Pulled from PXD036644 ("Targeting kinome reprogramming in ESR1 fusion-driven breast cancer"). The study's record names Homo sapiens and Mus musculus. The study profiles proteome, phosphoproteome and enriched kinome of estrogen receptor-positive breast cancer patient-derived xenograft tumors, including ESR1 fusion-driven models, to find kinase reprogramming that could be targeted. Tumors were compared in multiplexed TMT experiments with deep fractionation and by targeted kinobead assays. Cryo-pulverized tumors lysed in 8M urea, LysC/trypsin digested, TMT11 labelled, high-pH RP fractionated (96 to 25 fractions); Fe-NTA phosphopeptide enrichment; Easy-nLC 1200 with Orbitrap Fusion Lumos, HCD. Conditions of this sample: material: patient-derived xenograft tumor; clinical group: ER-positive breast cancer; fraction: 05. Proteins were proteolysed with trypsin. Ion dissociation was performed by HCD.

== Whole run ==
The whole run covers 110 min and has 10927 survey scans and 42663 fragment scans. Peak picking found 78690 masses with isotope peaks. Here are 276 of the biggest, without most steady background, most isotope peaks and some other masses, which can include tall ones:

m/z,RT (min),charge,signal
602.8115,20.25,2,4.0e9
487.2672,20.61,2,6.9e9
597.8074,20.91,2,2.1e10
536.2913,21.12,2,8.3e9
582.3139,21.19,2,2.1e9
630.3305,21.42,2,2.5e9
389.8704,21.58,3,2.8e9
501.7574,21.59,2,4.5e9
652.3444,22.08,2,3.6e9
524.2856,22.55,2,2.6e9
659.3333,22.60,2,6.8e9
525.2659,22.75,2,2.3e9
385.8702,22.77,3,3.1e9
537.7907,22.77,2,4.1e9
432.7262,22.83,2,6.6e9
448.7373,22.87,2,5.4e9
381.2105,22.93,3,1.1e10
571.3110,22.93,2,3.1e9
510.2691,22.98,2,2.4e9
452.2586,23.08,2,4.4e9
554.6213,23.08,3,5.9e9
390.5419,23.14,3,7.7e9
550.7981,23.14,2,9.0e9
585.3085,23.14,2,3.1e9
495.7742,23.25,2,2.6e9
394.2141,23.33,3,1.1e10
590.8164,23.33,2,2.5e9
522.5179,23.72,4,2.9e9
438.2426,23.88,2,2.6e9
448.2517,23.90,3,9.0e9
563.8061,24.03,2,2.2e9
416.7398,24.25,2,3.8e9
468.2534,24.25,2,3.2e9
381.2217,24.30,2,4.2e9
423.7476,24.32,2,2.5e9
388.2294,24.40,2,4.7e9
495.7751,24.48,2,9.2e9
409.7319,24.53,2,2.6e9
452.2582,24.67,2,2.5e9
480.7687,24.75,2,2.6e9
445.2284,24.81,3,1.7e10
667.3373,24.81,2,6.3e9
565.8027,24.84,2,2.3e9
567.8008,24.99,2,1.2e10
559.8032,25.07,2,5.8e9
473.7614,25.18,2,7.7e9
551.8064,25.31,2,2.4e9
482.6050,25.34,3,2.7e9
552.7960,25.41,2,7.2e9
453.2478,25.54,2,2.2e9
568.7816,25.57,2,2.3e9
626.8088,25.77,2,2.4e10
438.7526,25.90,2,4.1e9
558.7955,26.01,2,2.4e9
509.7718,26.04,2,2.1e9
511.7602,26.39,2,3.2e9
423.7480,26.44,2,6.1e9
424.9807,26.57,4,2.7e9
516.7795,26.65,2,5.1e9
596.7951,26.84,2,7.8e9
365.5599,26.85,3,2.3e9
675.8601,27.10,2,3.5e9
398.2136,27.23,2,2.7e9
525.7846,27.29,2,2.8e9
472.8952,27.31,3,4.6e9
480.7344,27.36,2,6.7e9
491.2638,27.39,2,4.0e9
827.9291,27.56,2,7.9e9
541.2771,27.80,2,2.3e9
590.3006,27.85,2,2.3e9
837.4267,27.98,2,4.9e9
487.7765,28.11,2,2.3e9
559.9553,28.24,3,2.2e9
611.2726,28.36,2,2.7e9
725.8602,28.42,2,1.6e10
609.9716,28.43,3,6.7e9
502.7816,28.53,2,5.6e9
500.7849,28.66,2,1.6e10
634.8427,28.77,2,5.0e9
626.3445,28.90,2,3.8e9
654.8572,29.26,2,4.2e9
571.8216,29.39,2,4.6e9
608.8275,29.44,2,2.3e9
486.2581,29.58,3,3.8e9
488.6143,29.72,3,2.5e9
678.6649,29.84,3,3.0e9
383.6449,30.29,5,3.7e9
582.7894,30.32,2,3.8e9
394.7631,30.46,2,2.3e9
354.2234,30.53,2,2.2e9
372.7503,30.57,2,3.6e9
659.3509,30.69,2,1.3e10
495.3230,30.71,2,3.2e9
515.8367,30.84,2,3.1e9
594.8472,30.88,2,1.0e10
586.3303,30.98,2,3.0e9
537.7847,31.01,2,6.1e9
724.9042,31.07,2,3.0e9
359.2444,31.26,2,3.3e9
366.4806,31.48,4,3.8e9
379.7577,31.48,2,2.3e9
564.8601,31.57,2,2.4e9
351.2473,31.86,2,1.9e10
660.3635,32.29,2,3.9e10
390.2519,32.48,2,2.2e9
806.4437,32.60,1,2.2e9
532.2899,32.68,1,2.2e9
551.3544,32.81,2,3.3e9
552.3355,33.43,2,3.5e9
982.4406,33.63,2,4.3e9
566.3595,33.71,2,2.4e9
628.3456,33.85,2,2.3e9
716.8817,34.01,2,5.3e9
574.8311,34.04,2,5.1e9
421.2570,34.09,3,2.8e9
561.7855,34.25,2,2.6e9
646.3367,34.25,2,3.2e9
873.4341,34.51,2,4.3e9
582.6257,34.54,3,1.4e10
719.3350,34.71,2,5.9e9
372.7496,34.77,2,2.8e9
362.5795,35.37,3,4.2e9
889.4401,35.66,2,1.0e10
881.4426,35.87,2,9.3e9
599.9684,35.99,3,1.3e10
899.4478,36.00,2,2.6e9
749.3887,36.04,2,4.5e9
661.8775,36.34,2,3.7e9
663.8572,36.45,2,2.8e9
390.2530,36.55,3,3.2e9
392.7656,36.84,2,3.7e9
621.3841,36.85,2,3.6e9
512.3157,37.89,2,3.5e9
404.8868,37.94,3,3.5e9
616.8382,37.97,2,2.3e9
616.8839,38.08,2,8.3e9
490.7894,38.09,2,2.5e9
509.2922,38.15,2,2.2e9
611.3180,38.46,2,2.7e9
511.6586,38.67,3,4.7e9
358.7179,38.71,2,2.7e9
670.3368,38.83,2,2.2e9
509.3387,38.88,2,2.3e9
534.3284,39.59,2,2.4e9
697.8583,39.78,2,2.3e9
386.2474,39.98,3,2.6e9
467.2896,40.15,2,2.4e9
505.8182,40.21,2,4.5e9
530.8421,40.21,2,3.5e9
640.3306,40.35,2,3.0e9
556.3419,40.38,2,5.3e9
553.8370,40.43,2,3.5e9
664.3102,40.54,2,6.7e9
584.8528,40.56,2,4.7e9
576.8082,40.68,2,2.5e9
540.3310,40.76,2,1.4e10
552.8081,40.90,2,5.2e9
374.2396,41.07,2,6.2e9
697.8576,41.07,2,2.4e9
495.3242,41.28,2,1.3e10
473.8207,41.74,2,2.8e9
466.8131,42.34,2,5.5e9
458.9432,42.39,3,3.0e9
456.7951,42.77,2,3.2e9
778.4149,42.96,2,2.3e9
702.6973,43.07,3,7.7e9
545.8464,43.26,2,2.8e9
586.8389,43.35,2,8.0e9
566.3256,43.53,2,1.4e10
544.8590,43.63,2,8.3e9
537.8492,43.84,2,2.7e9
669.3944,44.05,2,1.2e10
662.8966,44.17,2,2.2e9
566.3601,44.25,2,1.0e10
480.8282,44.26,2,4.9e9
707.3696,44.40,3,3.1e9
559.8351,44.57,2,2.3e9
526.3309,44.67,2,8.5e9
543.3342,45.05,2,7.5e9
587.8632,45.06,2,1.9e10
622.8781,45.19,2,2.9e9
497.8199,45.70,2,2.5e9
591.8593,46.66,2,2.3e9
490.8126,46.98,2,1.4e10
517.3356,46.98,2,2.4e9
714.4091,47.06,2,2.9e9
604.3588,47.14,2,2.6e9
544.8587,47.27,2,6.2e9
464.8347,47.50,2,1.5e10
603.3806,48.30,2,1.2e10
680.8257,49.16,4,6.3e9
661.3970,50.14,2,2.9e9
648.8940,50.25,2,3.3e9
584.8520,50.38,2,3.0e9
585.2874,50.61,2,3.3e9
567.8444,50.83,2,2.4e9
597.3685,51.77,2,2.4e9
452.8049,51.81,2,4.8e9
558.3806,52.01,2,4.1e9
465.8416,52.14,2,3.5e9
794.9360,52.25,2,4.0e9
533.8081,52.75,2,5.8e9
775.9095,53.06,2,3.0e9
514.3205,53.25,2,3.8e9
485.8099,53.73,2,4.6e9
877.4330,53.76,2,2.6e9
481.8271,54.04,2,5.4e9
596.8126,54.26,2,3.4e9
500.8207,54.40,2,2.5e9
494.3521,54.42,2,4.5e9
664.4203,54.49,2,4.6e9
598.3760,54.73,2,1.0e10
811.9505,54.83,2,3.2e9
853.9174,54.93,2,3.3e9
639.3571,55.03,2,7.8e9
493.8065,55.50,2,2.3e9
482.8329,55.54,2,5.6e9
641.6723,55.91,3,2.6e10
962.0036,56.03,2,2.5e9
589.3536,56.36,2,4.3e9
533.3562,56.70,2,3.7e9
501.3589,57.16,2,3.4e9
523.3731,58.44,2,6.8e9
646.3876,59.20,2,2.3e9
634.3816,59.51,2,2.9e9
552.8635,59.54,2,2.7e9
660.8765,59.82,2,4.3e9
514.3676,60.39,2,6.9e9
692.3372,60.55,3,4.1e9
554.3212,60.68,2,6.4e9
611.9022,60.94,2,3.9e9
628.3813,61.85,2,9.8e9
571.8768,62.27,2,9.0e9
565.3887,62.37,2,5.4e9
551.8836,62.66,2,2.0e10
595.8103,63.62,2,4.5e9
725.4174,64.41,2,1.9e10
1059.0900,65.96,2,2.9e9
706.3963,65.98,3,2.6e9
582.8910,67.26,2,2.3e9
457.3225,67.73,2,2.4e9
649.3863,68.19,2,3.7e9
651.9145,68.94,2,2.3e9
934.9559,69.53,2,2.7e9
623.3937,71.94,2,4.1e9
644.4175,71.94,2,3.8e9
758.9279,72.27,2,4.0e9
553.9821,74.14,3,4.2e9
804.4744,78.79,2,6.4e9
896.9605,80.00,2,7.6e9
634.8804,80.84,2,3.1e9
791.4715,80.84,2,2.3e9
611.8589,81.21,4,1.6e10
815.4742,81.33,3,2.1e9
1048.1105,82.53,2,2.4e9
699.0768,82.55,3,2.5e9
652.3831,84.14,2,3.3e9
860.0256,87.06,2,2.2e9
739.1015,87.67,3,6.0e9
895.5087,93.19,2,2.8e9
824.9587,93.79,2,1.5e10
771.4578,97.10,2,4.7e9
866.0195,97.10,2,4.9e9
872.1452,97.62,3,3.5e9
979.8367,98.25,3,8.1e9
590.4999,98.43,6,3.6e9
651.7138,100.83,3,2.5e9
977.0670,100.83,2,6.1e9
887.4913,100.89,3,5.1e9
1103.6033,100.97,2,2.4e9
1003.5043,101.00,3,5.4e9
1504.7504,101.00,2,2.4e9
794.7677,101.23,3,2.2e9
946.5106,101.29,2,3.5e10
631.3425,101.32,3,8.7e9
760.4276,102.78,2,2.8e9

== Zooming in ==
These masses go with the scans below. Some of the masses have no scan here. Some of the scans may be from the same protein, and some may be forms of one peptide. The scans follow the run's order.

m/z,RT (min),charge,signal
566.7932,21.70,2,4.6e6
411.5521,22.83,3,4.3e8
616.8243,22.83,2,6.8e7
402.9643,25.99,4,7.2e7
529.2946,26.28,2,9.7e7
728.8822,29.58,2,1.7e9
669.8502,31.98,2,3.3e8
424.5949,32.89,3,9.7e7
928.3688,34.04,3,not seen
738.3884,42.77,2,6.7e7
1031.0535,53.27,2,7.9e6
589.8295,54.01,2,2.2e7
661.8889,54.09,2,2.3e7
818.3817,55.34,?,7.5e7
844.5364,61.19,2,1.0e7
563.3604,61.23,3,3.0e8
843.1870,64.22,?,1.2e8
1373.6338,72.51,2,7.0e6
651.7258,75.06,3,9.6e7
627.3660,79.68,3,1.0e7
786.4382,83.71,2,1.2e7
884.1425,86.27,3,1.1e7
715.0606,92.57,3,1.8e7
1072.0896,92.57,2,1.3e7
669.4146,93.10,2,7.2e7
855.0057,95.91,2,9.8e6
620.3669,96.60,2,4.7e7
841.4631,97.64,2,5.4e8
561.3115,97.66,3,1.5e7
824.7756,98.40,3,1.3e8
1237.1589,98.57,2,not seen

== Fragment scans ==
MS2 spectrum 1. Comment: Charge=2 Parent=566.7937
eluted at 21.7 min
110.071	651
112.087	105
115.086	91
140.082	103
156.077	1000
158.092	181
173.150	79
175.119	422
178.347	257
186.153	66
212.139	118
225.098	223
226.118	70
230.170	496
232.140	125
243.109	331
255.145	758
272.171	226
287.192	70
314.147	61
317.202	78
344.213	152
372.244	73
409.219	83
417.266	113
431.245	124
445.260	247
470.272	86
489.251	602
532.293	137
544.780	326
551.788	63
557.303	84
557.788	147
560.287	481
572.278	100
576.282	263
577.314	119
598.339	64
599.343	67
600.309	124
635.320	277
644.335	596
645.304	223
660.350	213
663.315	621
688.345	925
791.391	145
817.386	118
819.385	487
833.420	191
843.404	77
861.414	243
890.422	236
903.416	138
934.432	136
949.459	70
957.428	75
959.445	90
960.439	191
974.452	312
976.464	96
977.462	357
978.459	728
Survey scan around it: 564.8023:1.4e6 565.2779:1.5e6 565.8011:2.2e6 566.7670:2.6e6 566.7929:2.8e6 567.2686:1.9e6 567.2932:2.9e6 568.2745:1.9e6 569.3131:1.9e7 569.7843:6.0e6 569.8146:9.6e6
Rank 1: [+229.1629]-GSDSSPTPR (confident)
Marked peaks: 255.145: y2-NH3, 663.315: b5, 489.251: b3, 644.335: y6, 230.170: intact tag, 175.119: y1, 635.320: a5, 576.282: b4, 861.414: b7, 272.171: y2, 645.304: b5-H2O, 833.420: a7, 158.092: y1-NH3, 557.788: parent-H2O++, 112.087: Imm-R-NH3, 470.272: y4, 557.303: y5, 843.404: b7-H2O, 287.192: b1

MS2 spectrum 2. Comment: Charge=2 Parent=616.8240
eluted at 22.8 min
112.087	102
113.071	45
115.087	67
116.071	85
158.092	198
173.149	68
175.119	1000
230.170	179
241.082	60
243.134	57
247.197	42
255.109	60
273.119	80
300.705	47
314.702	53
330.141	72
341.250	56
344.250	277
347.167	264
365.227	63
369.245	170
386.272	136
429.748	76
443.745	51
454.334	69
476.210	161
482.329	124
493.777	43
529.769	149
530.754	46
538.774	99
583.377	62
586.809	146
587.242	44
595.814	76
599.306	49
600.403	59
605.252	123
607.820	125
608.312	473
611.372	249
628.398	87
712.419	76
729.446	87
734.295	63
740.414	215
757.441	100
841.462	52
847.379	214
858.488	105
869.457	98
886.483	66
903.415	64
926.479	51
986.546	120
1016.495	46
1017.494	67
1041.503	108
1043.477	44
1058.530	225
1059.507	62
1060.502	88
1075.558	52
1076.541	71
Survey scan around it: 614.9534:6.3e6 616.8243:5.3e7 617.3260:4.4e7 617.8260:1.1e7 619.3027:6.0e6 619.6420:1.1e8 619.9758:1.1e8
Rank 1: [+229.1629]-RLEEEGDR (confident)
Marked peaks: 175.119: y1, 608.312: parent-NH3++, 347.167: y3, 611.372: b3-NH3, 1058.530: b7, 740.414: b4-NH3, 847.379: y7, 158.092: y1-NH3, 230.170: intact tag, 476.210: y4, 529.769: b7++, 386.272: b1, 607.820: parent-H2O++, 482.329: b2-NH3, 605.252: y5, 1041.503: b7-NH3, 858.488: a5, 112.087: Imm-R-NH3, 757.441: b4, 869.457: b5-NH3, 729.446: a4, 628.398: b3, 273.119: y2-NH3, 330.141: y3-NH3, 886.483: b5, 734.295: y6, 600.403: a3, 243.134: LE internal, 443.745: b5++, 926.479: b6-NH3, 587.242: y5-H2O

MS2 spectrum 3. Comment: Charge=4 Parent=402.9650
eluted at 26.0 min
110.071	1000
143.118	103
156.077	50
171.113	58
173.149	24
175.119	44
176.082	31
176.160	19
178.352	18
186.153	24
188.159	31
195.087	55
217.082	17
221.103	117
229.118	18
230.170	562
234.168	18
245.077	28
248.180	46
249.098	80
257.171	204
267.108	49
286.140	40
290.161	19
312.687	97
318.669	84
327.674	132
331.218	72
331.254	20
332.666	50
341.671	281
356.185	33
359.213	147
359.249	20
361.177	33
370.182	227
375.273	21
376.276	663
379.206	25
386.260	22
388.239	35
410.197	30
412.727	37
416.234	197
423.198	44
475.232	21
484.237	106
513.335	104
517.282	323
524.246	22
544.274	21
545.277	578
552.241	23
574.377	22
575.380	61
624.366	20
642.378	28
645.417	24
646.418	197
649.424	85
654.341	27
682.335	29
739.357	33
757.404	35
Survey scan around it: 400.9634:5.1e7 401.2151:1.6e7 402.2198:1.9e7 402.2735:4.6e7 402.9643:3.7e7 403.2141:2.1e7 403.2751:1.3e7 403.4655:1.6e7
Rank 1: [+229.1629]-EGEHGLDEHK[+229.1629] (confident)
Marked peaks: 110.071: Imm-H, 376.276: y1, 545.277: b3, 230.170: intact tag, 517.282: a3, 341.671: b4++, 370.182: b5++, 257.171: y2++, 416.234: b2, 359.213: b1, 484.237: b7++, 513.335: y2, 143.118: GL-CO internal, 312.687: y3-H2O++, 249.098: EH-H2O internal, 331.218: a1, 171.113: GL internal, 195.087: HG internal, 332.666: b4-H2O++, 267.108: EH internal, 423.198: HGLD internal, 286.140: GLD internal, 757.404: y4, 388.239: a2, 739.357: b5, 361.177: b5-H2O++, 682.335: b4, 245.077: DE internal, 642.378: y3, 654.341: a4, 379.206: y4++, 475.232: b7-H2O++, 624.366: y3-H2O, 359.249: y1-NH3, 229.118: LD internal, 217.082: DE-CO internal

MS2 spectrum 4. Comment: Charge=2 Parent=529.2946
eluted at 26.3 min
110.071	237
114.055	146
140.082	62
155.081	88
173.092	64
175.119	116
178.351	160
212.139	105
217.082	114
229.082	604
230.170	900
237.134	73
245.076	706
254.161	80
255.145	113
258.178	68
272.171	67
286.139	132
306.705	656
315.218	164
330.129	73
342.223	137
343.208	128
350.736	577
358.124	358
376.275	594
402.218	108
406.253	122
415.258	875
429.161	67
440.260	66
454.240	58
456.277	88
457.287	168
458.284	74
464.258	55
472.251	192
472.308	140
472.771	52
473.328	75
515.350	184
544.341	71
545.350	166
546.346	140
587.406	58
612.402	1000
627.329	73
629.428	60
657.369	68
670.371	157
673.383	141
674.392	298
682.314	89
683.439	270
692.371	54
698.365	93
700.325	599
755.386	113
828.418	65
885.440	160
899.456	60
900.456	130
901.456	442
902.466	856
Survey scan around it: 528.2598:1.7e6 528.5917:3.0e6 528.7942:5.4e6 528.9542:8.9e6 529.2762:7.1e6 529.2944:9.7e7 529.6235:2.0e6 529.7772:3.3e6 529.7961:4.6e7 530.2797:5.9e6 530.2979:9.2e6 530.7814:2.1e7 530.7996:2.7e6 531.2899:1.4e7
Rank 1: [+42.0106]-ADEAPRK[+229.1629] (fairly confident)
Marked peaks: 612.402: y3-NH3, 230.170: intact tag, 415.258: y5++, 229.082: b2, 376.275: y1, 350.736: y4++, 358.124: b3, 683.439: y4-NH3, 515.350: y2-NH3, 114.055: b1, 342.223: y4-NH3++, 406.253: y5-H2O++, 682.314: b6, 330.129: a3, 429.161: b4, 629.428: y3, 454.240: EAPR internal, 464.258: y6-NH3++, 472.771: y6++

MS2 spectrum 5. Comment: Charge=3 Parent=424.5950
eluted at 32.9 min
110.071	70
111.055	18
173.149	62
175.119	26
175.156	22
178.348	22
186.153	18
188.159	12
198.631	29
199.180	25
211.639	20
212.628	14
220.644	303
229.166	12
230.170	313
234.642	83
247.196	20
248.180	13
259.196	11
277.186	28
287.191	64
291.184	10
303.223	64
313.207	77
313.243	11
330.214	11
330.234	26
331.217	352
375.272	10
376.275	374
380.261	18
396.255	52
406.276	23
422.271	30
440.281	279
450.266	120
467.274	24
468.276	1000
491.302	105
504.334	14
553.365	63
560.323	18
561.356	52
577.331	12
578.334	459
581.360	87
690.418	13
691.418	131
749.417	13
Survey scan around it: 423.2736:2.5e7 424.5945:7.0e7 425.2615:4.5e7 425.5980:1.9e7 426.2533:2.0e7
Rank 1: [+229.1629]-THIISDK[+229.1629] (fairly confident) or [+229.1629]-THLLSDK[+229.1629] (doubtful)
Marked peaks for the leading candidate: 468.276: b2, 578.334: y3, 376.275: y1, 331.217: b1, 230.170: intact tag, 440.281: a2, 691.418: y4, 450.266: b2-H2O, 491.302: y2, 581.360: b3, 234.642: b2++, 110.071: Imm-H, 303.223: a1, 553.365: a3, 560.323: y3-H2O, 291.184: b3++

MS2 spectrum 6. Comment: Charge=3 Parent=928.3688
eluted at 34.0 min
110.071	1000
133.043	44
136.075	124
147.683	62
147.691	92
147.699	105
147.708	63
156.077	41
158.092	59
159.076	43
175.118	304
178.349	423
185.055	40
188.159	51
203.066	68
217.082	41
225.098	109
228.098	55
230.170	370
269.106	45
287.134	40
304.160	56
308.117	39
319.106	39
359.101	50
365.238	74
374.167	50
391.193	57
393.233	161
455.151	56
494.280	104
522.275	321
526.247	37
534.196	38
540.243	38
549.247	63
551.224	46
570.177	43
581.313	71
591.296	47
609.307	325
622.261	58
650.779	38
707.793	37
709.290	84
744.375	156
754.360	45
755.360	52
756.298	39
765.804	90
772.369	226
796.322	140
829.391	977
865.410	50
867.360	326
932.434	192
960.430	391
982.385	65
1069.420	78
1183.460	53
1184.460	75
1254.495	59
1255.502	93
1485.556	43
Rank 1: [+229.1629]-YESYGMHSDDDANSDASSAC[+57.0215]SER (confident)
Marked peaks: 110.071: Imm-H, 829.391: b5, 960.430: b6, 230.170: intact tag, 867.360: y8, 609.307: b3, 522.275: b2, 175.118: y1, 772.369: b4, 932.434: a6, 393.233: b1, 744.375: a4, 796.322: y7, 136.075: Imm-Y, 225.098: HS internal, 494.280: a2, 709.290: y6, 1069.420: y10, 1184.460: y11 13C, 365.238: a1, 581.313: a3, 203.066: SD internal, 982.385: y9, 549.247: b7++, 158.092: y1-NH3, 1254.495: y12, 622.261: y5, 391.193: y3, 304.160: y2, 455.151: HSDD internal, 1183.460: y11, 374.167: y3-NH3, 591.296: b3-H2O, 551.224: y4, 269.106: MH internal, 754.360: b4-H2O, 133.043: Imm-C(cam), 159.076: AS internal, 217.082: ES internal, 185.055: SD-H2O internal, 287.134: y2-NH3, 319.106: SAC[+57.0215] internal, 756.298: b11-H2O++, 540.243: b7-H2O++, 534.196: y4-NH3, 707.793: b10++

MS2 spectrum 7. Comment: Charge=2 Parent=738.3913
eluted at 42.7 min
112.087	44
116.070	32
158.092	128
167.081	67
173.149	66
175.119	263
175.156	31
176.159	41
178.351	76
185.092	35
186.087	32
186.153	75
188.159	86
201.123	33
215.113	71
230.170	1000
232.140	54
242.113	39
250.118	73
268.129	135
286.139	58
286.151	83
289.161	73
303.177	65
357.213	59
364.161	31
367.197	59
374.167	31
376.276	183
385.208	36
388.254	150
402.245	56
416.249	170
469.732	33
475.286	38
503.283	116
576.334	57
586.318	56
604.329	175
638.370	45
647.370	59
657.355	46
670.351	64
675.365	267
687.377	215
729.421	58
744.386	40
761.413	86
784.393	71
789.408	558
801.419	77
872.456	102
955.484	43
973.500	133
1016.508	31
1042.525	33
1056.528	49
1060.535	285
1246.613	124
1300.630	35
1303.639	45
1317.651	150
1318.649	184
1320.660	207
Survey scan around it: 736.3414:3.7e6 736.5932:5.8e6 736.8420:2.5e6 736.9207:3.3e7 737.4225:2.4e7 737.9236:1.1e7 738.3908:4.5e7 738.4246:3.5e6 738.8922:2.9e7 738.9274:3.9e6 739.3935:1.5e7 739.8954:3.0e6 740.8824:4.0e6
Rank 1: [+229.1629]-WSTANPSTVAGR (confident)
Marked peaks: 230.170: intact tag, 789.408: b5, 1060.535: y11, 675.365: b4, 175.119: y1, 687.377: y7, 604.329: b3, 416.249: b1, 388.254: a1, 268.129: PST-H2O internal, 973.500: b7, 158.092: y1-NH3, 503.283: b2, 872.456: y9, 761.413: a5, 286.151: y3-NH3, 801.419: y8, 215.113: y2-NH3, 784.393: y8-NH3, 167.081: PS-H2O internal, 303.177: y3, 670.351: y7-NH3, 647.370: a4, 286.139: PST internal, 576.334: a3, 402.245: y4, 586.318: b3-H2O, 232.140: y2, 1056.528: b8-H2O, 657.355: b4-H2O, 112.087: Imm-R-NH3, 955.484: b7-H2O, 475.286: a2, 385.208: PSTV internal, 185.092: PS internal, 1042.525: y11-H2O, 201.123: TV internal, 186.087: AN internal, 374.167: STAN internal

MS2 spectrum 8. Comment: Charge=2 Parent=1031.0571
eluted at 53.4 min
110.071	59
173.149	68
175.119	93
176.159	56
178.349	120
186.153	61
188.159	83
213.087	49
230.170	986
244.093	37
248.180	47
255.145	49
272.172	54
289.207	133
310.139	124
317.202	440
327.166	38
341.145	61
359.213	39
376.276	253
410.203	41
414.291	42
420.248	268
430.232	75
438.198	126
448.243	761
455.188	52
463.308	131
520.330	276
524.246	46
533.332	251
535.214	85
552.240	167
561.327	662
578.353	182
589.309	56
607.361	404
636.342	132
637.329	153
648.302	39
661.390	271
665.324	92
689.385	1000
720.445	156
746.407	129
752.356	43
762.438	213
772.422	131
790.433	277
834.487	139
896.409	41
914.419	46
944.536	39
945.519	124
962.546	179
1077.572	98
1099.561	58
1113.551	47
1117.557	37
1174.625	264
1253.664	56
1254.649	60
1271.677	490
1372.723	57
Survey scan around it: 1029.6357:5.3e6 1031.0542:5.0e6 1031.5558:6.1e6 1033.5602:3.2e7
Rank 1: [+229.1629]-SMLQTPPDQNLSGSK[+229.1629] (confident)
Marked peaks: 689.385: b4, 230.170: intact tag, 448.243: b2, 561.327: b3, 1271.677: y10, 317.202: b1, 607.361: y4, 790.433: b5, 520.330: y3, 661.390: a4, 420.248: a2, 1174.625: y9, 376.276: y1, 533.332: a3, 762.438: a5, 962.546: y7, 552.240: PPDQN internal, 720.445: y5, 834.487: y6, 289.207: a1, 636.342: y10++, 463.308: y2, 772.422: b5-H2O, 438.198: PPDQ internal, 945.519: y7-NH3, 310.139: PPD internal, 1077.572: y8, 665.324: PPDQNL internal, 430.232: b2-H2O, 341.145: PDQ internal, 1254.649: y10-NH3, 1099.561: b8, 1372.723: y11, 1253.664: y10-H2O, 455.188: PDQN internal, 213.087: PD internal, 944.536: y7-H2O, 327.166: QTP internal, 244.093: DQ internal

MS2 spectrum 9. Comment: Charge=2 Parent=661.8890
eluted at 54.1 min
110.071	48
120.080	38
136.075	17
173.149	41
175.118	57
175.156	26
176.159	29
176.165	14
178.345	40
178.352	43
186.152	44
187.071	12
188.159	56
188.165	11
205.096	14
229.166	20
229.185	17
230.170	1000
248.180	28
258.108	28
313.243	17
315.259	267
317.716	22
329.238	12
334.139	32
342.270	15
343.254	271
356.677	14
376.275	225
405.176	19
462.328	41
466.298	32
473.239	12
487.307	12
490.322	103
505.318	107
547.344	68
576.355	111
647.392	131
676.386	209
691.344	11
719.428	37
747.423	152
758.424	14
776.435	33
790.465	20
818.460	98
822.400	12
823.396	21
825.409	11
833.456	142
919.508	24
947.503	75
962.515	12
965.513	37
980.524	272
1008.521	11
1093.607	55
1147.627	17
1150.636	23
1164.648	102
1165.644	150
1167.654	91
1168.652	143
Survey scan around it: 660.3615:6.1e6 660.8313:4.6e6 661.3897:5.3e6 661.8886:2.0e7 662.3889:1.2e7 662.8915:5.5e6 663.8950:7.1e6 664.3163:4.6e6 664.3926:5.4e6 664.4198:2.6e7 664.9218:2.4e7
Rank 1: [+229.1629]-IFGEAAEK[+229.1629] (confident)
Marked peaks: 230.170: intact tag, 980.524: y7, 343.254: b1, 315.259: a1, 376.275: y1, 676.386: b4, 747.423: b5, 833.456: y6, 647.392: y4, 576.355: y3, 505.318: y2, 490.322: b2, 818.460: b6, 947.503: b7, 547.344: b3, 462.328: a2, 120.080: Imm-F, 719.428: a5, 776.435: y5, 334.139: FGE internal, 258.108: GEA internal, 919.508: a7, 790.465: a6, 405.176: FGEA internal, 205.096: FG internal, 758.424: y5-H2O, 487.307: y2-H2O, 962.515: y7-H2O, 187.071: GE internal

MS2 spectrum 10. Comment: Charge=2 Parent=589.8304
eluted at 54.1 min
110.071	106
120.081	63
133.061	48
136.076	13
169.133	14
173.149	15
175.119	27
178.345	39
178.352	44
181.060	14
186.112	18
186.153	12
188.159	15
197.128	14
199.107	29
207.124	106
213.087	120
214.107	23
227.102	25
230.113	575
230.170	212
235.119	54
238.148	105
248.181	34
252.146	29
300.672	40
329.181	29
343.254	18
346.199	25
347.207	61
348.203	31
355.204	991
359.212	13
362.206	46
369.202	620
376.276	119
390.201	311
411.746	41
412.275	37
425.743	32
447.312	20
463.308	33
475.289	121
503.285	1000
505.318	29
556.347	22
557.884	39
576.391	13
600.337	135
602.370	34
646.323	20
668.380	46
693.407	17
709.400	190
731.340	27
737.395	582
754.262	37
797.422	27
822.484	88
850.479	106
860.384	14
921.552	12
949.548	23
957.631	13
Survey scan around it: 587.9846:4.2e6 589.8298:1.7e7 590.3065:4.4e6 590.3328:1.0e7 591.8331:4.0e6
Rank 1: [+229.1629]-C[+57.0215]LPHIVPN (confident)
Marked peaks: 503.285: b2, 369.202: b4++, 737.395: b4, 230.113: y2, 390.201: b1, 230.170: intact tag, 709.400: a4, 600.337: b3, 475.289: a2, 213.087: y2-NH3, 110.071: Imm-H, 850.479: b5, 207.124: PH-CO internal, 822.484: a5, 235.119: PH internal, 133.061: y1, 362.206: a1, 425.743: b5++, 348.203: LPH internal, 329.181: y3, 949.548: b6, 197.128: VP internal, 169.133: VP-CO internal, 921.552: a6

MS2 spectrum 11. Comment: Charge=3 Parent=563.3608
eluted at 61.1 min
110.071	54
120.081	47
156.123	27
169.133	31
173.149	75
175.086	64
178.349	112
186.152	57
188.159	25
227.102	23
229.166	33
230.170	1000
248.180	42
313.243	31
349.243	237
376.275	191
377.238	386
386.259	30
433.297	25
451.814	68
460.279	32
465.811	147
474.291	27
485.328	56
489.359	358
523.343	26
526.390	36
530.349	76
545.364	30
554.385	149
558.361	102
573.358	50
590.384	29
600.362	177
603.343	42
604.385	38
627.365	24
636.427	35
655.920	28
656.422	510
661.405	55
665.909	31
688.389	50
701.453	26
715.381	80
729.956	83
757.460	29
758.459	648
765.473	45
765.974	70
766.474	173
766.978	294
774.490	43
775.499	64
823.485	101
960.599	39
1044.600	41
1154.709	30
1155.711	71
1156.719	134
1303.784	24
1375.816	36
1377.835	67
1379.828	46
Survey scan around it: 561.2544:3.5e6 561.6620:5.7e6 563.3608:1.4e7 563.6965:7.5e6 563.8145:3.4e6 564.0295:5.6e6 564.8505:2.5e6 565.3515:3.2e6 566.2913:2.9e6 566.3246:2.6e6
Rank 1: [+229.1629]-FPVK[+229.1629]PGDLK[+229.1629] (confident)
Marked peaks: 230.170: intact tag, 758.459: y5, 656.422: y8++, 377.238: b1, 489.359: y2, 349.243: a1, 376.275: y1, 600.362: b7++, 554.385: PVK[+229.1629] internal, 465.811: b4++, 558.361: y6++, 823.485: PVK[+229.1629]PGD internal, 661.405: y4, 573.358: b3, 120.081: Imm-F, 604.385: y3, 545.364: a3, 474.291: b2, 627.365: K[+229.1629]PGD internal

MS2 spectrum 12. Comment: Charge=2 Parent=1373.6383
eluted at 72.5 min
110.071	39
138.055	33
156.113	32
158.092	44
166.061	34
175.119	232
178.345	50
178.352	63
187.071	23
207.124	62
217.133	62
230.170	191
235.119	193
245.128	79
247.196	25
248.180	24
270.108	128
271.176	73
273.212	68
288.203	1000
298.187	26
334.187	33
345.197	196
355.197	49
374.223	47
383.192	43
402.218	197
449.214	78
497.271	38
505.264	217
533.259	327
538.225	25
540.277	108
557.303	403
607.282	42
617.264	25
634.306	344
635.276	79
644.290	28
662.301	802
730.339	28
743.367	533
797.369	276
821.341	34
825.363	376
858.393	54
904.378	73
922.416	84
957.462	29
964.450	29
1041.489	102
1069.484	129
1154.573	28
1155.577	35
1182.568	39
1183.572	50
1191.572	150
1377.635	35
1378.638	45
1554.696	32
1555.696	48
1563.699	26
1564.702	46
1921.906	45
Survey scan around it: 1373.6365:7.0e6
Rank 1: [+229.1629]-DGMEYPFIGEGEPHVDGEPGDLR picked at isotope +1 (confident)
Marked peaks: 288.203: y2, 662.301: b4, 743.367: y7, 557.303: y5, 825.363: b5, 634.306: a4, 533.259: b3, 797.369: a5, 175.119: y1, 505.264: a3, 402.218: b2, 345.197: b1, 235.119: PH internal, 230.170: intact tag, 1191.572: y11, 1069.484: b7, 270.108: PGD internal, 540.277: y5-NH3, 1041.489: a7, 922.416: b6, 245.128: PF internal, 635.276: PHVDGE internal, 449.214: PHVD internal, 271.176: y2-NH3, 217.133: PF-CO internal, 207.124: PH-CO internal, 858.393: y8, 1183.572: b8 13C, 1555.696: b12 13C, 374.223: a2, 1564.702: y15 13C, 1378.638: y13 13C, 158.092: y1-NH3, 383.192: PGDL internal, 110.071: Imm-H, 1182.568: b8, 1155.577: a8 13C, 1377.635: y13, 334.187: PHV internal, 1554.696: b12, 957.462: y9, 644.290: b4-H2O, 1154.573: a8, 1563.699: y15, 187.071: GE internal

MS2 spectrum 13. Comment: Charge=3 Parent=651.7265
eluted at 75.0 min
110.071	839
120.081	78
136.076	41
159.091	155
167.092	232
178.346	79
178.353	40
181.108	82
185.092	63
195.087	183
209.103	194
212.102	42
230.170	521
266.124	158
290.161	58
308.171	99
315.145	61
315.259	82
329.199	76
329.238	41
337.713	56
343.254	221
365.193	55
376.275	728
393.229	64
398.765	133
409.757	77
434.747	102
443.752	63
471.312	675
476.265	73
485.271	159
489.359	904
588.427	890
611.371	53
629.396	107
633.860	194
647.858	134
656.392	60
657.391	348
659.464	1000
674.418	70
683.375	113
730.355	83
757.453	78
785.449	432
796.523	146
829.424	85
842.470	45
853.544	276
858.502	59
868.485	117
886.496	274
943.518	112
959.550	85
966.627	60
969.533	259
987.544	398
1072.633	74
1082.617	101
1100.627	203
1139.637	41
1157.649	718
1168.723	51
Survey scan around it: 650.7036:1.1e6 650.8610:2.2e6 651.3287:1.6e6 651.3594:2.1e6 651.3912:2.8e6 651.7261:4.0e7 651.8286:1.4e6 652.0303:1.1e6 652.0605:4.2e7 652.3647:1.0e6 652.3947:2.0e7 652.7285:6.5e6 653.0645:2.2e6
Rank 1: [+229.1629]-LQWQTTLGHAVLK[+229.1629] (confident)
Marked peaks: 659.464: y4, 489.359: y2, 588.427: y3, 110.071: Imm-H, 376.275: y1, 1157.649: b8, 471.312: b2, 230.170: intact tag, 785.449: b4, 987.544: b6, 657.391: b3, 853.544: y6, 886.496: b5, 969.533: b6-H2O, 167.092: GH-CO internal, 343.254: b1, 1100.627: b7, 209.103: HA internal, 195.087: GH internal, 266.124: GHA internal, 159.091: Imm-W, 796.523: y5, 647.858: b9++, 398.765: y5++, 868.485: b5-H2O, 683.375: b10++, 629.396: a3, 1082.617: b7-H2O, 308.171: LGH internal, 959.550: a6, 181.108: HA-CO internal, 315.259: a1, 757.453: a4, 1072.633: a7, 315.145: QW internal, 966.627: y7, 858.502: a5, 365.193: GHAV internal, 1168.723: y9, 1139.637: b8-H2O

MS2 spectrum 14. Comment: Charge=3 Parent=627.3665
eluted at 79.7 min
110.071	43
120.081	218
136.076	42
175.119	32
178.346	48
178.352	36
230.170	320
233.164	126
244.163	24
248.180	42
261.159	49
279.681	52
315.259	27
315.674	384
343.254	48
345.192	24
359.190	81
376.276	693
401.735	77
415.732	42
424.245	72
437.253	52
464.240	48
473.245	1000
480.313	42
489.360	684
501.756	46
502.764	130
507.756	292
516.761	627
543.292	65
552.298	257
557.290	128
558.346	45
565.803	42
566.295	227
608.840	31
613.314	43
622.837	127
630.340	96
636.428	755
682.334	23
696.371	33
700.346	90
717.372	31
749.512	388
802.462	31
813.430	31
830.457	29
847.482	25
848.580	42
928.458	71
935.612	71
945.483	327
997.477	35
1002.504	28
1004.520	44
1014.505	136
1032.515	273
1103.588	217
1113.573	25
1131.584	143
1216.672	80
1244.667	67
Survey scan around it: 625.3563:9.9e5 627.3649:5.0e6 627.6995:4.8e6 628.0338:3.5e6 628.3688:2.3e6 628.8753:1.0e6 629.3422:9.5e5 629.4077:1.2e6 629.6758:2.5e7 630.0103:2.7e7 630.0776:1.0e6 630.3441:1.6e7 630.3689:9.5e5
Rank 1: [+229.1629]-REDSLDSVLFLK[+229.1629] (confident)
Marked peaks: 473.245: b6++, 636.428: y3, 376.276: y1, 489.360: y2, 516.761: b7++, 749.512: y4, 315.674: b3++, 945.483: b6, 230.170: intact tag, 507.756: b7-H2O++, 1032.515: b7, 566.295: b8++, 120.081: Imm-F, 1103.588: a8, 1131.584: b8, 1014.505: b7-H2O, 557.290: b8-H2O++, 622.837: b9++, 233.164: LF-CO internal, 630.340: b3, 700.346: b4-NH3, 359.190: b4++, 1216.672: a9, 928.458: b6-NH3, 935.612: y6, 1244.667: b9, 261.159: LF internal, 464.240: b6-H2O++, 1004.520: a7, 613.314: b3-NH3, 415.732: b5++, 848.580: y5, 696.371: b10++, 717.372: b4, 813.430: b5-NH3, 802.462: a5, 830.457: b5, 1113.573: b8-H2O

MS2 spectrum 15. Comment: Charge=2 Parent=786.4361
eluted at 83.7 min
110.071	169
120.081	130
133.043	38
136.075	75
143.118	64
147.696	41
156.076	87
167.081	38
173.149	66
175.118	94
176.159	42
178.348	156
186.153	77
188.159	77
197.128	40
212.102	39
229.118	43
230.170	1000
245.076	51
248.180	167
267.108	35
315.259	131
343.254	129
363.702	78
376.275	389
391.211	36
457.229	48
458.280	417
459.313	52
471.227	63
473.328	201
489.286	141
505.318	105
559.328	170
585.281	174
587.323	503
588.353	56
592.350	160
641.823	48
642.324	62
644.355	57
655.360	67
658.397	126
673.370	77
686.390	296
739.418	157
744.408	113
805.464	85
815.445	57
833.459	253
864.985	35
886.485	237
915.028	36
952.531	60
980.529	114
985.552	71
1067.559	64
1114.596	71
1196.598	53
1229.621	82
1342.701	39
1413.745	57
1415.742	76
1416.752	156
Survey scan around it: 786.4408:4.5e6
Rank 1: [+229.1629]-LDEVFFSEK[+229.1629] (confident)
Marked peaks: 230.170: intact tag, 587.323: b3, 458.280: b2, 376.275: y1, 686.390: b4, 833.459: b5, 886.485: y5, 559.328: a3, 592.350: y3, 739.418: y4, 315.259: a1, 120.081: Imm-F, 343.254: b1, 658.397: a4, 980.529: b6, 505.318: y2, 805.464: a5, 1229.621: y8, 985.552: y6, 1114.596: y7, 1067.559: b7, 952.531: a6, 815.445: b5-H2O, 1196.598: b8, 245.076: DE internal, 229.118: EV internal

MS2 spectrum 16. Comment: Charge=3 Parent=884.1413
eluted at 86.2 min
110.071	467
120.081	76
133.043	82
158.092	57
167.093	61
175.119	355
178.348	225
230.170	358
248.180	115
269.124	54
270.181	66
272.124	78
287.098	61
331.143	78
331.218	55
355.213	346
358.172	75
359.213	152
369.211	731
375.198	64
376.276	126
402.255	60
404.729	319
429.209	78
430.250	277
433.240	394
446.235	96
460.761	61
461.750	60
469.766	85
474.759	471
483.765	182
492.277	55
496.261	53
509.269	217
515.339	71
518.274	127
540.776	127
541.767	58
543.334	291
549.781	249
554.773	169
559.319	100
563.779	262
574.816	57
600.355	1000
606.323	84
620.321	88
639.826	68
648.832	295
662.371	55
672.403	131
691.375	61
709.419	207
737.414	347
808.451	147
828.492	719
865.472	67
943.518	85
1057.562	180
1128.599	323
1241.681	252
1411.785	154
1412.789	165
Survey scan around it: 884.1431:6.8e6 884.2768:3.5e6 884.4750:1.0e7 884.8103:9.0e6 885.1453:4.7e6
Rank 1: [+229.1629]-EAIGHAGTC[+57.0215]LGILANDGVLLAAER (confident)
Marked peaks: 600.355: b4, 369.211: b5++, 828.492: y8, 474.759: b8-H2O++, 110.071: Imm-H, 433.240: b7++, 230.170: intact tag, 175.119: y1, 737.414: b5, 1128.599: y11, 404.729: b6++, 648.832: b11++, 543.334: b3, 430.250: b2, 563.779: b9++, 1241.681: y12, 709.419: a5, 483.765: b8++, 1057.562: y10, 554.773: b9-H2O++, 1412.789: y14 13C, 1411.785: y14, 359.213: b1, 808.451: b6, 672.403: y6, 559.319: y5, 446.235: y4, 620.321: b10++, 943.518: y9, 133.043: Imm-C(cam), 429.209: y4-NH3, 331.143: C[+57.0215]LG internal, 272.124: DGV internal, 358.172: y3-NH3, 515.339: a3, 639.826: b11-H2O++, 865.472: b7, 270.181: GVL internal, 375.198: y3, 287.098: NDG internal, 402.255: a2, 158.092: y1-NH3, 331.218: a1

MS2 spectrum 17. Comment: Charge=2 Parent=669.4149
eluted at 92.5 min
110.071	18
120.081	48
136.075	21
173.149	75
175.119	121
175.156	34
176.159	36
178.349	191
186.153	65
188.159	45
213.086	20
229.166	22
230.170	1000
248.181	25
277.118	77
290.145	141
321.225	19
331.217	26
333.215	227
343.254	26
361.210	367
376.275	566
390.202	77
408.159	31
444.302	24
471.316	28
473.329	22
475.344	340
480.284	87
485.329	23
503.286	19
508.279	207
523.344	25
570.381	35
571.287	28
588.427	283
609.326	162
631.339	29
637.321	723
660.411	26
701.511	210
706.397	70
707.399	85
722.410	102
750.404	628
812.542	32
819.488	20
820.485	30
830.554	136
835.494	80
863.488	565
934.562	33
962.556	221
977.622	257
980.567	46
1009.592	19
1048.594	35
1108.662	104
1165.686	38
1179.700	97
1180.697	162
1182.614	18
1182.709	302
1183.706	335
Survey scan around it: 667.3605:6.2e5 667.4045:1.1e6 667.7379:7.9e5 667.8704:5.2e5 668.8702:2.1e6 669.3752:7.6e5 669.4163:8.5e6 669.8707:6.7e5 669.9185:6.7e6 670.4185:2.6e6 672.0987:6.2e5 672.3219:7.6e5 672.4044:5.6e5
Rank 1: [+229.1629]-MFELLVK[+229.1629] (fairly confident) or [+229.1629]-MFEILVK[+229.1629] (doubtful)
Marked peaks for the leading candidate: 230.170: intact tag, 637.321: b3, 750.404: b4, 376.275: y1, 863.488: b5, 361.210: b1, 475.344: y2, 588.427: y3, 977.622: y6, 333.215: a1, 962.556: b6, 701.511: y4, 508.279: b2, 609.326: a3, 830.554: y5, 722.410: a4, 480.284: a2, 835.494: a5, 277.118: FE internal, 390.202: FEL internal, 120.081: Imm-F, 934.562: a6, 812.542: y5-H2O, 660.411: parent-H2O++, 503.286: FELL internal

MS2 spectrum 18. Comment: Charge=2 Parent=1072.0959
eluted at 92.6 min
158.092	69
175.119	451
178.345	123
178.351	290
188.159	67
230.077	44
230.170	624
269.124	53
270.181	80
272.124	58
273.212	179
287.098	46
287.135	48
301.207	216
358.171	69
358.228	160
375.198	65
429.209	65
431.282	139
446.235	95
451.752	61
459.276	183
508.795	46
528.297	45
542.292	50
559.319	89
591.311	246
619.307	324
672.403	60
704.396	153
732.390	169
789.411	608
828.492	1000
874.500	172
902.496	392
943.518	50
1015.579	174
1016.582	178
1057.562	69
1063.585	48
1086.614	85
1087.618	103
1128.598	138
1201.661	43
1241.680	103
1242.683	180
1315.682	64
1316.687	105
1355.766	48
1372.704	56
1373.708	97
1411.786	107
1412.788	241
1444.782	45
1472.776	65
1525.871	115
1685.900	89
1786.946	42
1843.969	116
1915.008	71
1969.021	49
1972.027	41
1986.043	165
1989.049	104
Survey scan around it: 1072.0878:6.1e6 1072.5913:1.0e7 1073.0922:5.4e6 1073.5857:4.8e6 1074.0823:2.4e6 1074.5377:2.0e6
Against scan 16, the neutral mass is about 507.22 Da lighter. Shared peaks include that scan's y5, y6, y8, y9, y10, y11, y12 and y14.
Rank 1: [+229.1629]-AGTC[+57.0215]LGILANDGVLLAAER (fairly confident)
Marked peaks: 828.492: y8, 230.170: intact tag, 789.411: b6, 175.119: y1, 902.496: b7, 619.307: b4, 591.311: a4, 301.207: b1, 459.276: b3, 273.212: a1, 1016.582: b8 13C, 1015.579: b8, 874.500: a7, 732.390: b5, 358.228: b2, 704.396: a5, 431.282: a3, 1128.598: y11, 1411.786: y14, 1241.680: y12, 1087.618: b9 13C, 446.235: y4, 559.319: y5, 1086.614: b9, 270.181: GVL internal, 158.092: y1-NH3, 1057.562: y10, 358.171: y3-NH3, 375.198: y3, 429.209: y4-NH3, 1315.682: b11, 672.403: y6, 272.124: DGV internal, 1372.704: b12, 943.518: y9, 542.292: y5-NH3, 1063.585: parent-NH3++, 287.135: y2-NH3, 287.098: NDG internal, 230.077: ND internal

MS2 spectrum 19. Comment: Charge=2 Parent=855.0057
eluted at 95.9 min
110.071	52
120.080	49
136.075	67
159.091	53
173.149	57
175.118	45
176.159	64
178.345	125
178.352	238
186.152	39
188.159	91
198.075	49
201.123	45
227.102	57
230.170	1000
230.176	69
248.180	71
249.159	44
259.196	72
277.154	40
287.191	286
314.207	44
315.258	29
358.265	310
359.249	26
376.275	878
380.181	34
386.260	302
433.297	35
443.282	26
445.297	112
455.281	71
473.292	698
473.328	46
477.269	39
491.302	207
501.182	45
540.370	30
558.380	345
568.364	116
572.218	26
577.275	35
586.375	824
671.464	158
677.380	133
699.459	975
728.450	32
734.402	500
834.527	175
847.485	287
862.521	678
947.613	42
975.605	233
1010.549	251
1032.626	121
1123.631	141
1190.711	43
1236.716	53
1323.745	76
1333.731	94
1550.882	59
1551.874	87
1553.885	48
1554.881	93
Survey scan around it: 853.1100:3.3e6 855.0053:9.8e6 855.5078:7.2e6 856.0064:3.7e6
Rank 1: [+229.1629]-GVSLLYIGWDK[+229.1629] (confident)
Marked peaks: 230.170: intact tag, 699.459: b5, 376.275: y1, 586.375: b4, 473.292: b3, 862.521: b6, 734.402: y4, 558.380: a4, 358.265: a2, 386.260: b2, 847.485: y5, 287.191: b1, 1010.549: y6, 975.605: b7, 491.302: y2, 834.527: a6, 671.464: a5, 1123.631: y7, 677.380: y3, 1032.626: b8, 568.364: b4-H2O, 445.297: a3, 1333.731: b10, 1323.745: y9, 259.196: a1, 455.281: b3-H2O, 136.075: Imm-Y, 159.091: Imm-W, 1236.716: y8, 201.123: SL internal, 249.159: LY-CO internal, 314.207: SLL internal, 947.613: a7, 277.154: LY internal, 477.269: SLLY internal, 359.249: y1-NH3

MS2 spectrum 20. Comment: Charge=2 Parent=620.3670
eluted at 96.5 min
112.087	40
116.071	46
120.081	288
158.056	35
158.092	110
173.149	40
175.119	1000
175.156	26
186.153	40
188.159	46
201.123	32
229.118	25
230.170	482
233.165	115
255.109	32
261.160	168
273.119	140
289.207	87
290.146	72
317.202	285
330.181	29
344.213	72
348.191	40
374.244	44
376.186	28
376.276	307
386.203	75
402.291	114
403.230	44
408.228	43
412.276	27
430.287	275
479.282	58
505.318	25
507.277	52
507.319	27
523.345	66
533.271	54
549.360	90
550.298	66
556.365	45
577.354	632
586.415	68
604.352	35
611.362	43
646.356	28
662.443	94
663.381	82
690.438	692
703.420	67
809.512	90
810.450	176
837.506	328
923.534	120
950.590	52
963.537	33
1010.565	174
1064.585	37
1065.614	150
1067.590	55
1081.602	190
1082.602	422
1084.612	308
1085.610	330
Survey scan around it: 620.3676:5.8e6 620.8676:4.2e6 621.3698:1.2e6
Rank 1: [+229.1629]-SIFLFLDR (confident)
Marked peaks: 175.119: y1, 690.438: b4, 577.354: b3, 230.170: intact tag, 837.506: b5, 120.081: Imm-F, 317.202: b1, 430.287: b2, 810.450: y6, 261.160: IF internal, 1065.614: b7, 273.119: y2-NH3, 923.534: y7, 233.165: IF-CO internal, 402.291: a2, 158.092: y1-NH3, 662.443: a4, 809.512: a5, 549.360: a3, 289.207: a1, 663.381: y5, 386.203: y3-NH3, 290.146: y2, 550.298: y4, 533.271: y4-NH3, 950.590: b6, 374.244: IFL internal, 403.230: y3, 408.228: FLF internal, 611.362: parent-H2O++, 112.087: Imm-R-NH3, 201.123: LD-CO internal, 646.356: y5-NH3, 376.186: FLD internal, 412.276: b2-H2O, 229.118: LD internal

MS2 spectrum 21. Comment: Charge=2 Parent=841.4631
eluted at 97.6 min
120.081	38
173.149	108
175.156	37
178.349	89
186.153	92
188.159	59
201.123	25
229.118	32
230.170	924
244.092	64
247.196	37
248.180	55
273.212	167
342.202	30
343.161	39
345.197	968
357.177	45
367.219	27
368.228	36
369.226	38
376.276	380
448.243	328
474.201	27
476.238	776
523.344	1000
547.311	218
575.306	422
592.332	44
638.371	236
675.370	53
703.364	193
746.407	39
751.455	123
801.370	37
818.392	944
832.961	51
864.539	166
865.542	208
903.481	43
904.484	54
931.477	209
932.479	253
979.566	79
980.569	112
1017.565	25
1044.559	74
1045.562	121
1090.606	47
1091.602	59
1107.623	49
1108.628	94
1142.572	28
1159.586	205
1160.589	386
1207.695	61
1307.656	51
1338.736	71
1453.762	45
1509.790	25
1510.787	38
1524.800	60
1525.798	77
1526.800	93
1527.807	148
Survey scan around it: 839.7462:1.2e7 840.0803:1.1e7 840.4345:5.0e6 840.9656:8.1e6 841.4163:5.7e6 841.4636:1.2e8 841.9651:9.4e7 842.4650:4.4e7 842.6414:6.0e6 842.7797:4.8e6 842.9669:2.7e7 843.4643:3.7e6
Rank 1: [+229.1629]-DMVQDLLDFK[+229.1629] (confident)
Marked peaks: 523.344: y2, 345.197: b1, 818.392: b5, 230.170: intact tag, 476.238: b2, 575.306: b3, 376.276: y1, 448.243: a2, 638.371: y3, 547.311: a3, 931.477: b6, 1159.586: b8, 703.364: b4, 864.539: y5, 751.455: y4, 979.566: y6, 1044.559: b7, 244.092: QD internal, 1091.602: y7-NH3 13C, 675.370: a4, 1107.623: y7, 1090.606: y7-NH3, 357.177: QDL internal, 903.481: a6, 343.161: VQD internal, 120.081: Imm-F, 801.370: b5-NH3, 229.118: DL internal, 342.202: DLL internal, 474.201: MVQD internal, 201.123: DL-CO internal

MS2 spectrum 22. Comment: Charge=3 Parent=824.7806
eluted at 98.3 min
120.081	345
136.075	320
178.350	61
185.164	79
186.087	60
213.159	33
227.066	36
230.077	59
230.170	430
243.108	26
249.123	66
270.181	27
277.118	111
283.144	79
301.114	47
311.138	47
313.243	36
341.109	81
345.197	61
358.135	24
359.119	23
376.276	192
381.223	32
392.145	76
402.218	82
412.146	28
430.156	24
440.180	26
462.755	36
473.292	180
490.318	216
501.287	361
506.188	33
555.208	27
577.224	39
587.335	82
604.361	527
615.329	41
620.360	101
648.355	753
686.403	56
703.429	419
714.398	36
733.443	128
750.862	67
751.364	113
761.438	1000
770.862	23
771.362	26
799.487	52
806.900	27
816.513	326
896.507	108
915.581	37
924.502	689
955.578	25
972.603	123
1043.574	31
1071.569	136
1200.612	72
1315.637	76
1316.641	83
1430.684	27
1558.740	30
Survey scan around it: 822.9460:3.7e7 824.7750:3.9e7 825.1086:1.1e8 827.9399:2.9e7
Rank 1: [+229.1629]-DGVFLYFEDNAGVIVNNK[+229.1629] (fairly confident)
Marked peaks: 761.438: b5, 648.355: b4, 924.502: b6, 604.361: y3, 230.170: intact tag, 703.429: y4, 501.287: b3, 120.081: Imm-F, 816.513: y5, 136.075: Imm-Y, 490.318: y2, 376.276: y1, 473.292: a3, 1071.569: b7, 733.443: a5, 972.603: y7, 277.118: FE internal, 896.507: a6, 620.360: a4, 1316.641: b9 13C, 587.335: y3-NH3, 402.218: b2, 341.109: EDN-H2O internal, 185.164: VI-CO internal, 283.144: YF-CO internal, 392.145: FED internal, 1315.637: b9, 1200.612: b8, 249.123: FE-CO internal, 345.197: b1, 186.087: NA internal, 230.077: DN internal, 686.403: y4-NH3, 799.487: y5-NH3, 311.138: YF internal, 301.114: DNA internal, 915.581: y6, 506.188: FEDN internal, 213.159: VI internal, 1043.574: a7, 270.181: GVI internal, 555.208: YFED internal, 440.180: YFE internal, 243.108: NAG internal, 955.578: y7-NH3, 358.135: DNAG internal, 430.156: EDNA internal, 359.119: EDN internal

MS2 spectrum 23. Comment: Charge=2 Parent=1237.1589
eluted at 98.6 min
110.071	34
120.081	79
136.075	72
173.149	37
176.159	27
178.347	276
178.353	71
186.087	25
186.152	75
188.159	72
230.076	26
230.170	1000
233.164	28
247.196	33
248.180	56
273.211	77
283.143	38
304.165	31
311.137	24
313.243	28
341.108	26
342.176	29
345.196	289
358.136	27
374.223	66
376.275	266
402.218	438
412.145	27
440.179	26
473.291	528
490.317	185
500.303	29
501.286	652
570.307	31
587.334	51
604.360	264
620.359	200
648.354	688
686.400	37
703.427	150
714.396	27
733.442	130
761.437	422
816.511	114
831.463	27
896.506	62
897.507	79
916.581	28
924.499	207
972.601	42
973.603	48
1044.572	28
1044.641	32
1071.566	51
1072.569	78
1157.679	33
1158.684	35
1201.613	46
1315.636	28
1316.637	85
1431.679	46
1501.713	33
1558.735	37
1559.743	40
Rank 1: [+229.1629]-DGVFLYFEDNAGVIVNNK[+229.1629] picked at isotope +1 (leaning) or [+229.1629]-DGVFLYFEDN[+0.9840]AGVIVNNK[+229.1629] (doubtful)
Marked peaks for the leading candidate: 230.170: intact tag, 648.354: b4, 501.286: b3, 473.291: a3, 402.218: b2, 761.437: b5, 345.196: b1, 376.275: y1, 604.360: y3, 924.499: b6, 620.359: a4, 490.317: y2, 703.427: y4, 733.442: a5, 816.511: y5, 1316.637: b9 13C, 120.081: Imm-F, 897.507: a6 13C, 1072.569: b7 13C, 136.075: Imm-Y, 374.223: a2, 896.506: a6, 1071.566: b7, 587.334: y3-NH3, 973.603: y7 13C, 972.601: y7, 283.143: YF-CO internal, 686.400: y4-NH3, 1158.684: y9 13C, 1157.679: y9, 304.165: GVF internal, 342.176: NAGV internal, 1315.636: b9, 358.136: DNAG internal, 230.076: DN internal, 440.179: YFE internal, 186.087: NA internal, 311.137: YF internal

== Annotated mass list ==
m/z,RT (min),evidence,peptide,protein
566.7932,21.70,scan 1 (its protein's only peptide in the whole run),[+229.1629]-GSDSSPTPR,SNPH (rests on one peptide)
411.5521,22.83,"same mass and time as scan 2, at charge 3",[+229.1629]-RLEEEGDR,CUL4A
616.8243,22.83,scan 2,[+229.1629]-RLEEEGDR,CUL4A
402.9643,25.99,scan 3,[+229.1629]-EGEHGLDEHK[+229.1629],Relch
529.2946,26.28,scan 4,[+42.0106]-ADEAPRK[+229.1629],CUL4A
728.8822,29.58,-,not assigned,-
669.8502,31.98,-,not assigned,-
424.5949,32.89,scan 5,[+229.1629]-THIISDK[+229.1629],CUL4A (or a close relative)
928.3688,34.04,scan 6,[+229.1629]-YESYGMHSDDDANSDASSAC[+57.0215]SER,CLASP2
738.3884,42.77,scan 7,[+229.1629]-WSTANPSTVAGR,CLASP2
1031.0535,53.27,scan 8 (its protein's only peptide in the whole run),[+229.1629]-SMLQTPPDQNLSGSK[+229.1629],Srrm2 (rests on one peptide)
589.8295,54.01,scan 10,[+229.1629]-C[+57.0215]LPHIVPN,Relch
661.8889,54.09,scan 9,[+229.1629]-IFGEAAEK[+229.1629],NF1
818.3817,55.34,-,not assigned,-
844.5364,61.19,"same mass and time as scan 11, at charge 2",[+229.1629]-FPVK[+229.1629]PGDLK[+229.1629],CUL4A
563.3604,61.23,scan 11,[+229.1629]-FPVK[+229.1629]PGDLK[+229.1629],CUL4A
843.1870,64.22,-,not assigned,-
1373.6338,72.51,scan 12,[+229.1629]-DGMEYPFIGEGEPHVDGEPGDLR picked at isotope +1,DNAJB11
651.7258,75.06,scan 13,[+229.1629]-LQWQTTLGHAVLK[+229.1629],CUL4A
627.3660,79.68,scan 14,[+229.1629]-REDSLDSVLFLK[+229.1629],CUL4A (or a close relative)
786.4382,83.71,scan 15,[+229.1629]-LDEVFFSEK[+229.1629],PSMA4
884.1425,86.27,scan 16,[+229.1629]-EAIGHAGTC[+57.0215]LGILANDGVLLAAER,PSMA4
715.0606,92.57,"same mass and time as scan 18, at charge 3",[+229.1629]-AGTC[+57.0215]LGILANDGVLLAAER,PSMA4
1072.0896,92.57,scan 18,[+229.1629]-AGTC[+57.0215]LGILANDGVLLAAER,PSMA4
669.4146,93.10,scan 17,[+229.1629]-MFELLVK[+229.1629],Relch (or a close relative)
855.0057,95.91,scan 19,[+229.1629]-GVSLLYIGWDK[+229.1629],PSMA4
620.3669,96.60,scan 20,[+229.1629]-SIFLFLDR,CUL4A (or a close relative)
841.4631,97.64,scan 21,[+229.1629]-DMVQDLLDFK[+229.1629],CUL4A
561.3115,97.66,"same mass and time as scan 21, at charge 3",[+229.1629]-DMVQDLLDFK[+229.1629],CUL4A
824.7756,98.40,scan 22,[+229.1629]-DGVFLYFEDNAGVIVNNK[+229.1629],RPL23
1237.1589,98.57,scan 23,[+229.1629]-DGVFLYFEDNAGVIVNNK[+229.1629] picked at isotope +1 (uncertain),"RPL23, if the peptide is right"

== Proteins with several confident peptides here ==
- Scans 2, 4, 5, 11, 13, 14, 20 and 21: 8 peptides of Cullin-4A (CUL4A, Q13619). These scans cover residues 2-8, 122-133, 151-158, 180-186, 266-273, 360-369, 567-579 and 725-733 of its 759 residues. 3 of the peptides could also come from a close relative.
- Scans 3, 10 and 17: 3 peptides of RAB11-binding protein RELCH (Relch, Q148V7, Mus musculus). These scans cover residues 526-533, 735-744 and 987-993 of its 1216 residues. 1 of the peptides could also come from a close relative.
- Scans 6 and 7: 2 peptides of CLIP-associating protein 2 (CLASP2, O75122). These scans cover residues 339-350 and 614-636 of its 1294 residues.
- Scans 15, 16, 18 and 19: 4 peptides of Proteasome subunit alpha type-4 (PSMA4, P25789). These scans cover residues 26-49, 56-64 and 131-141 of its 261 residues.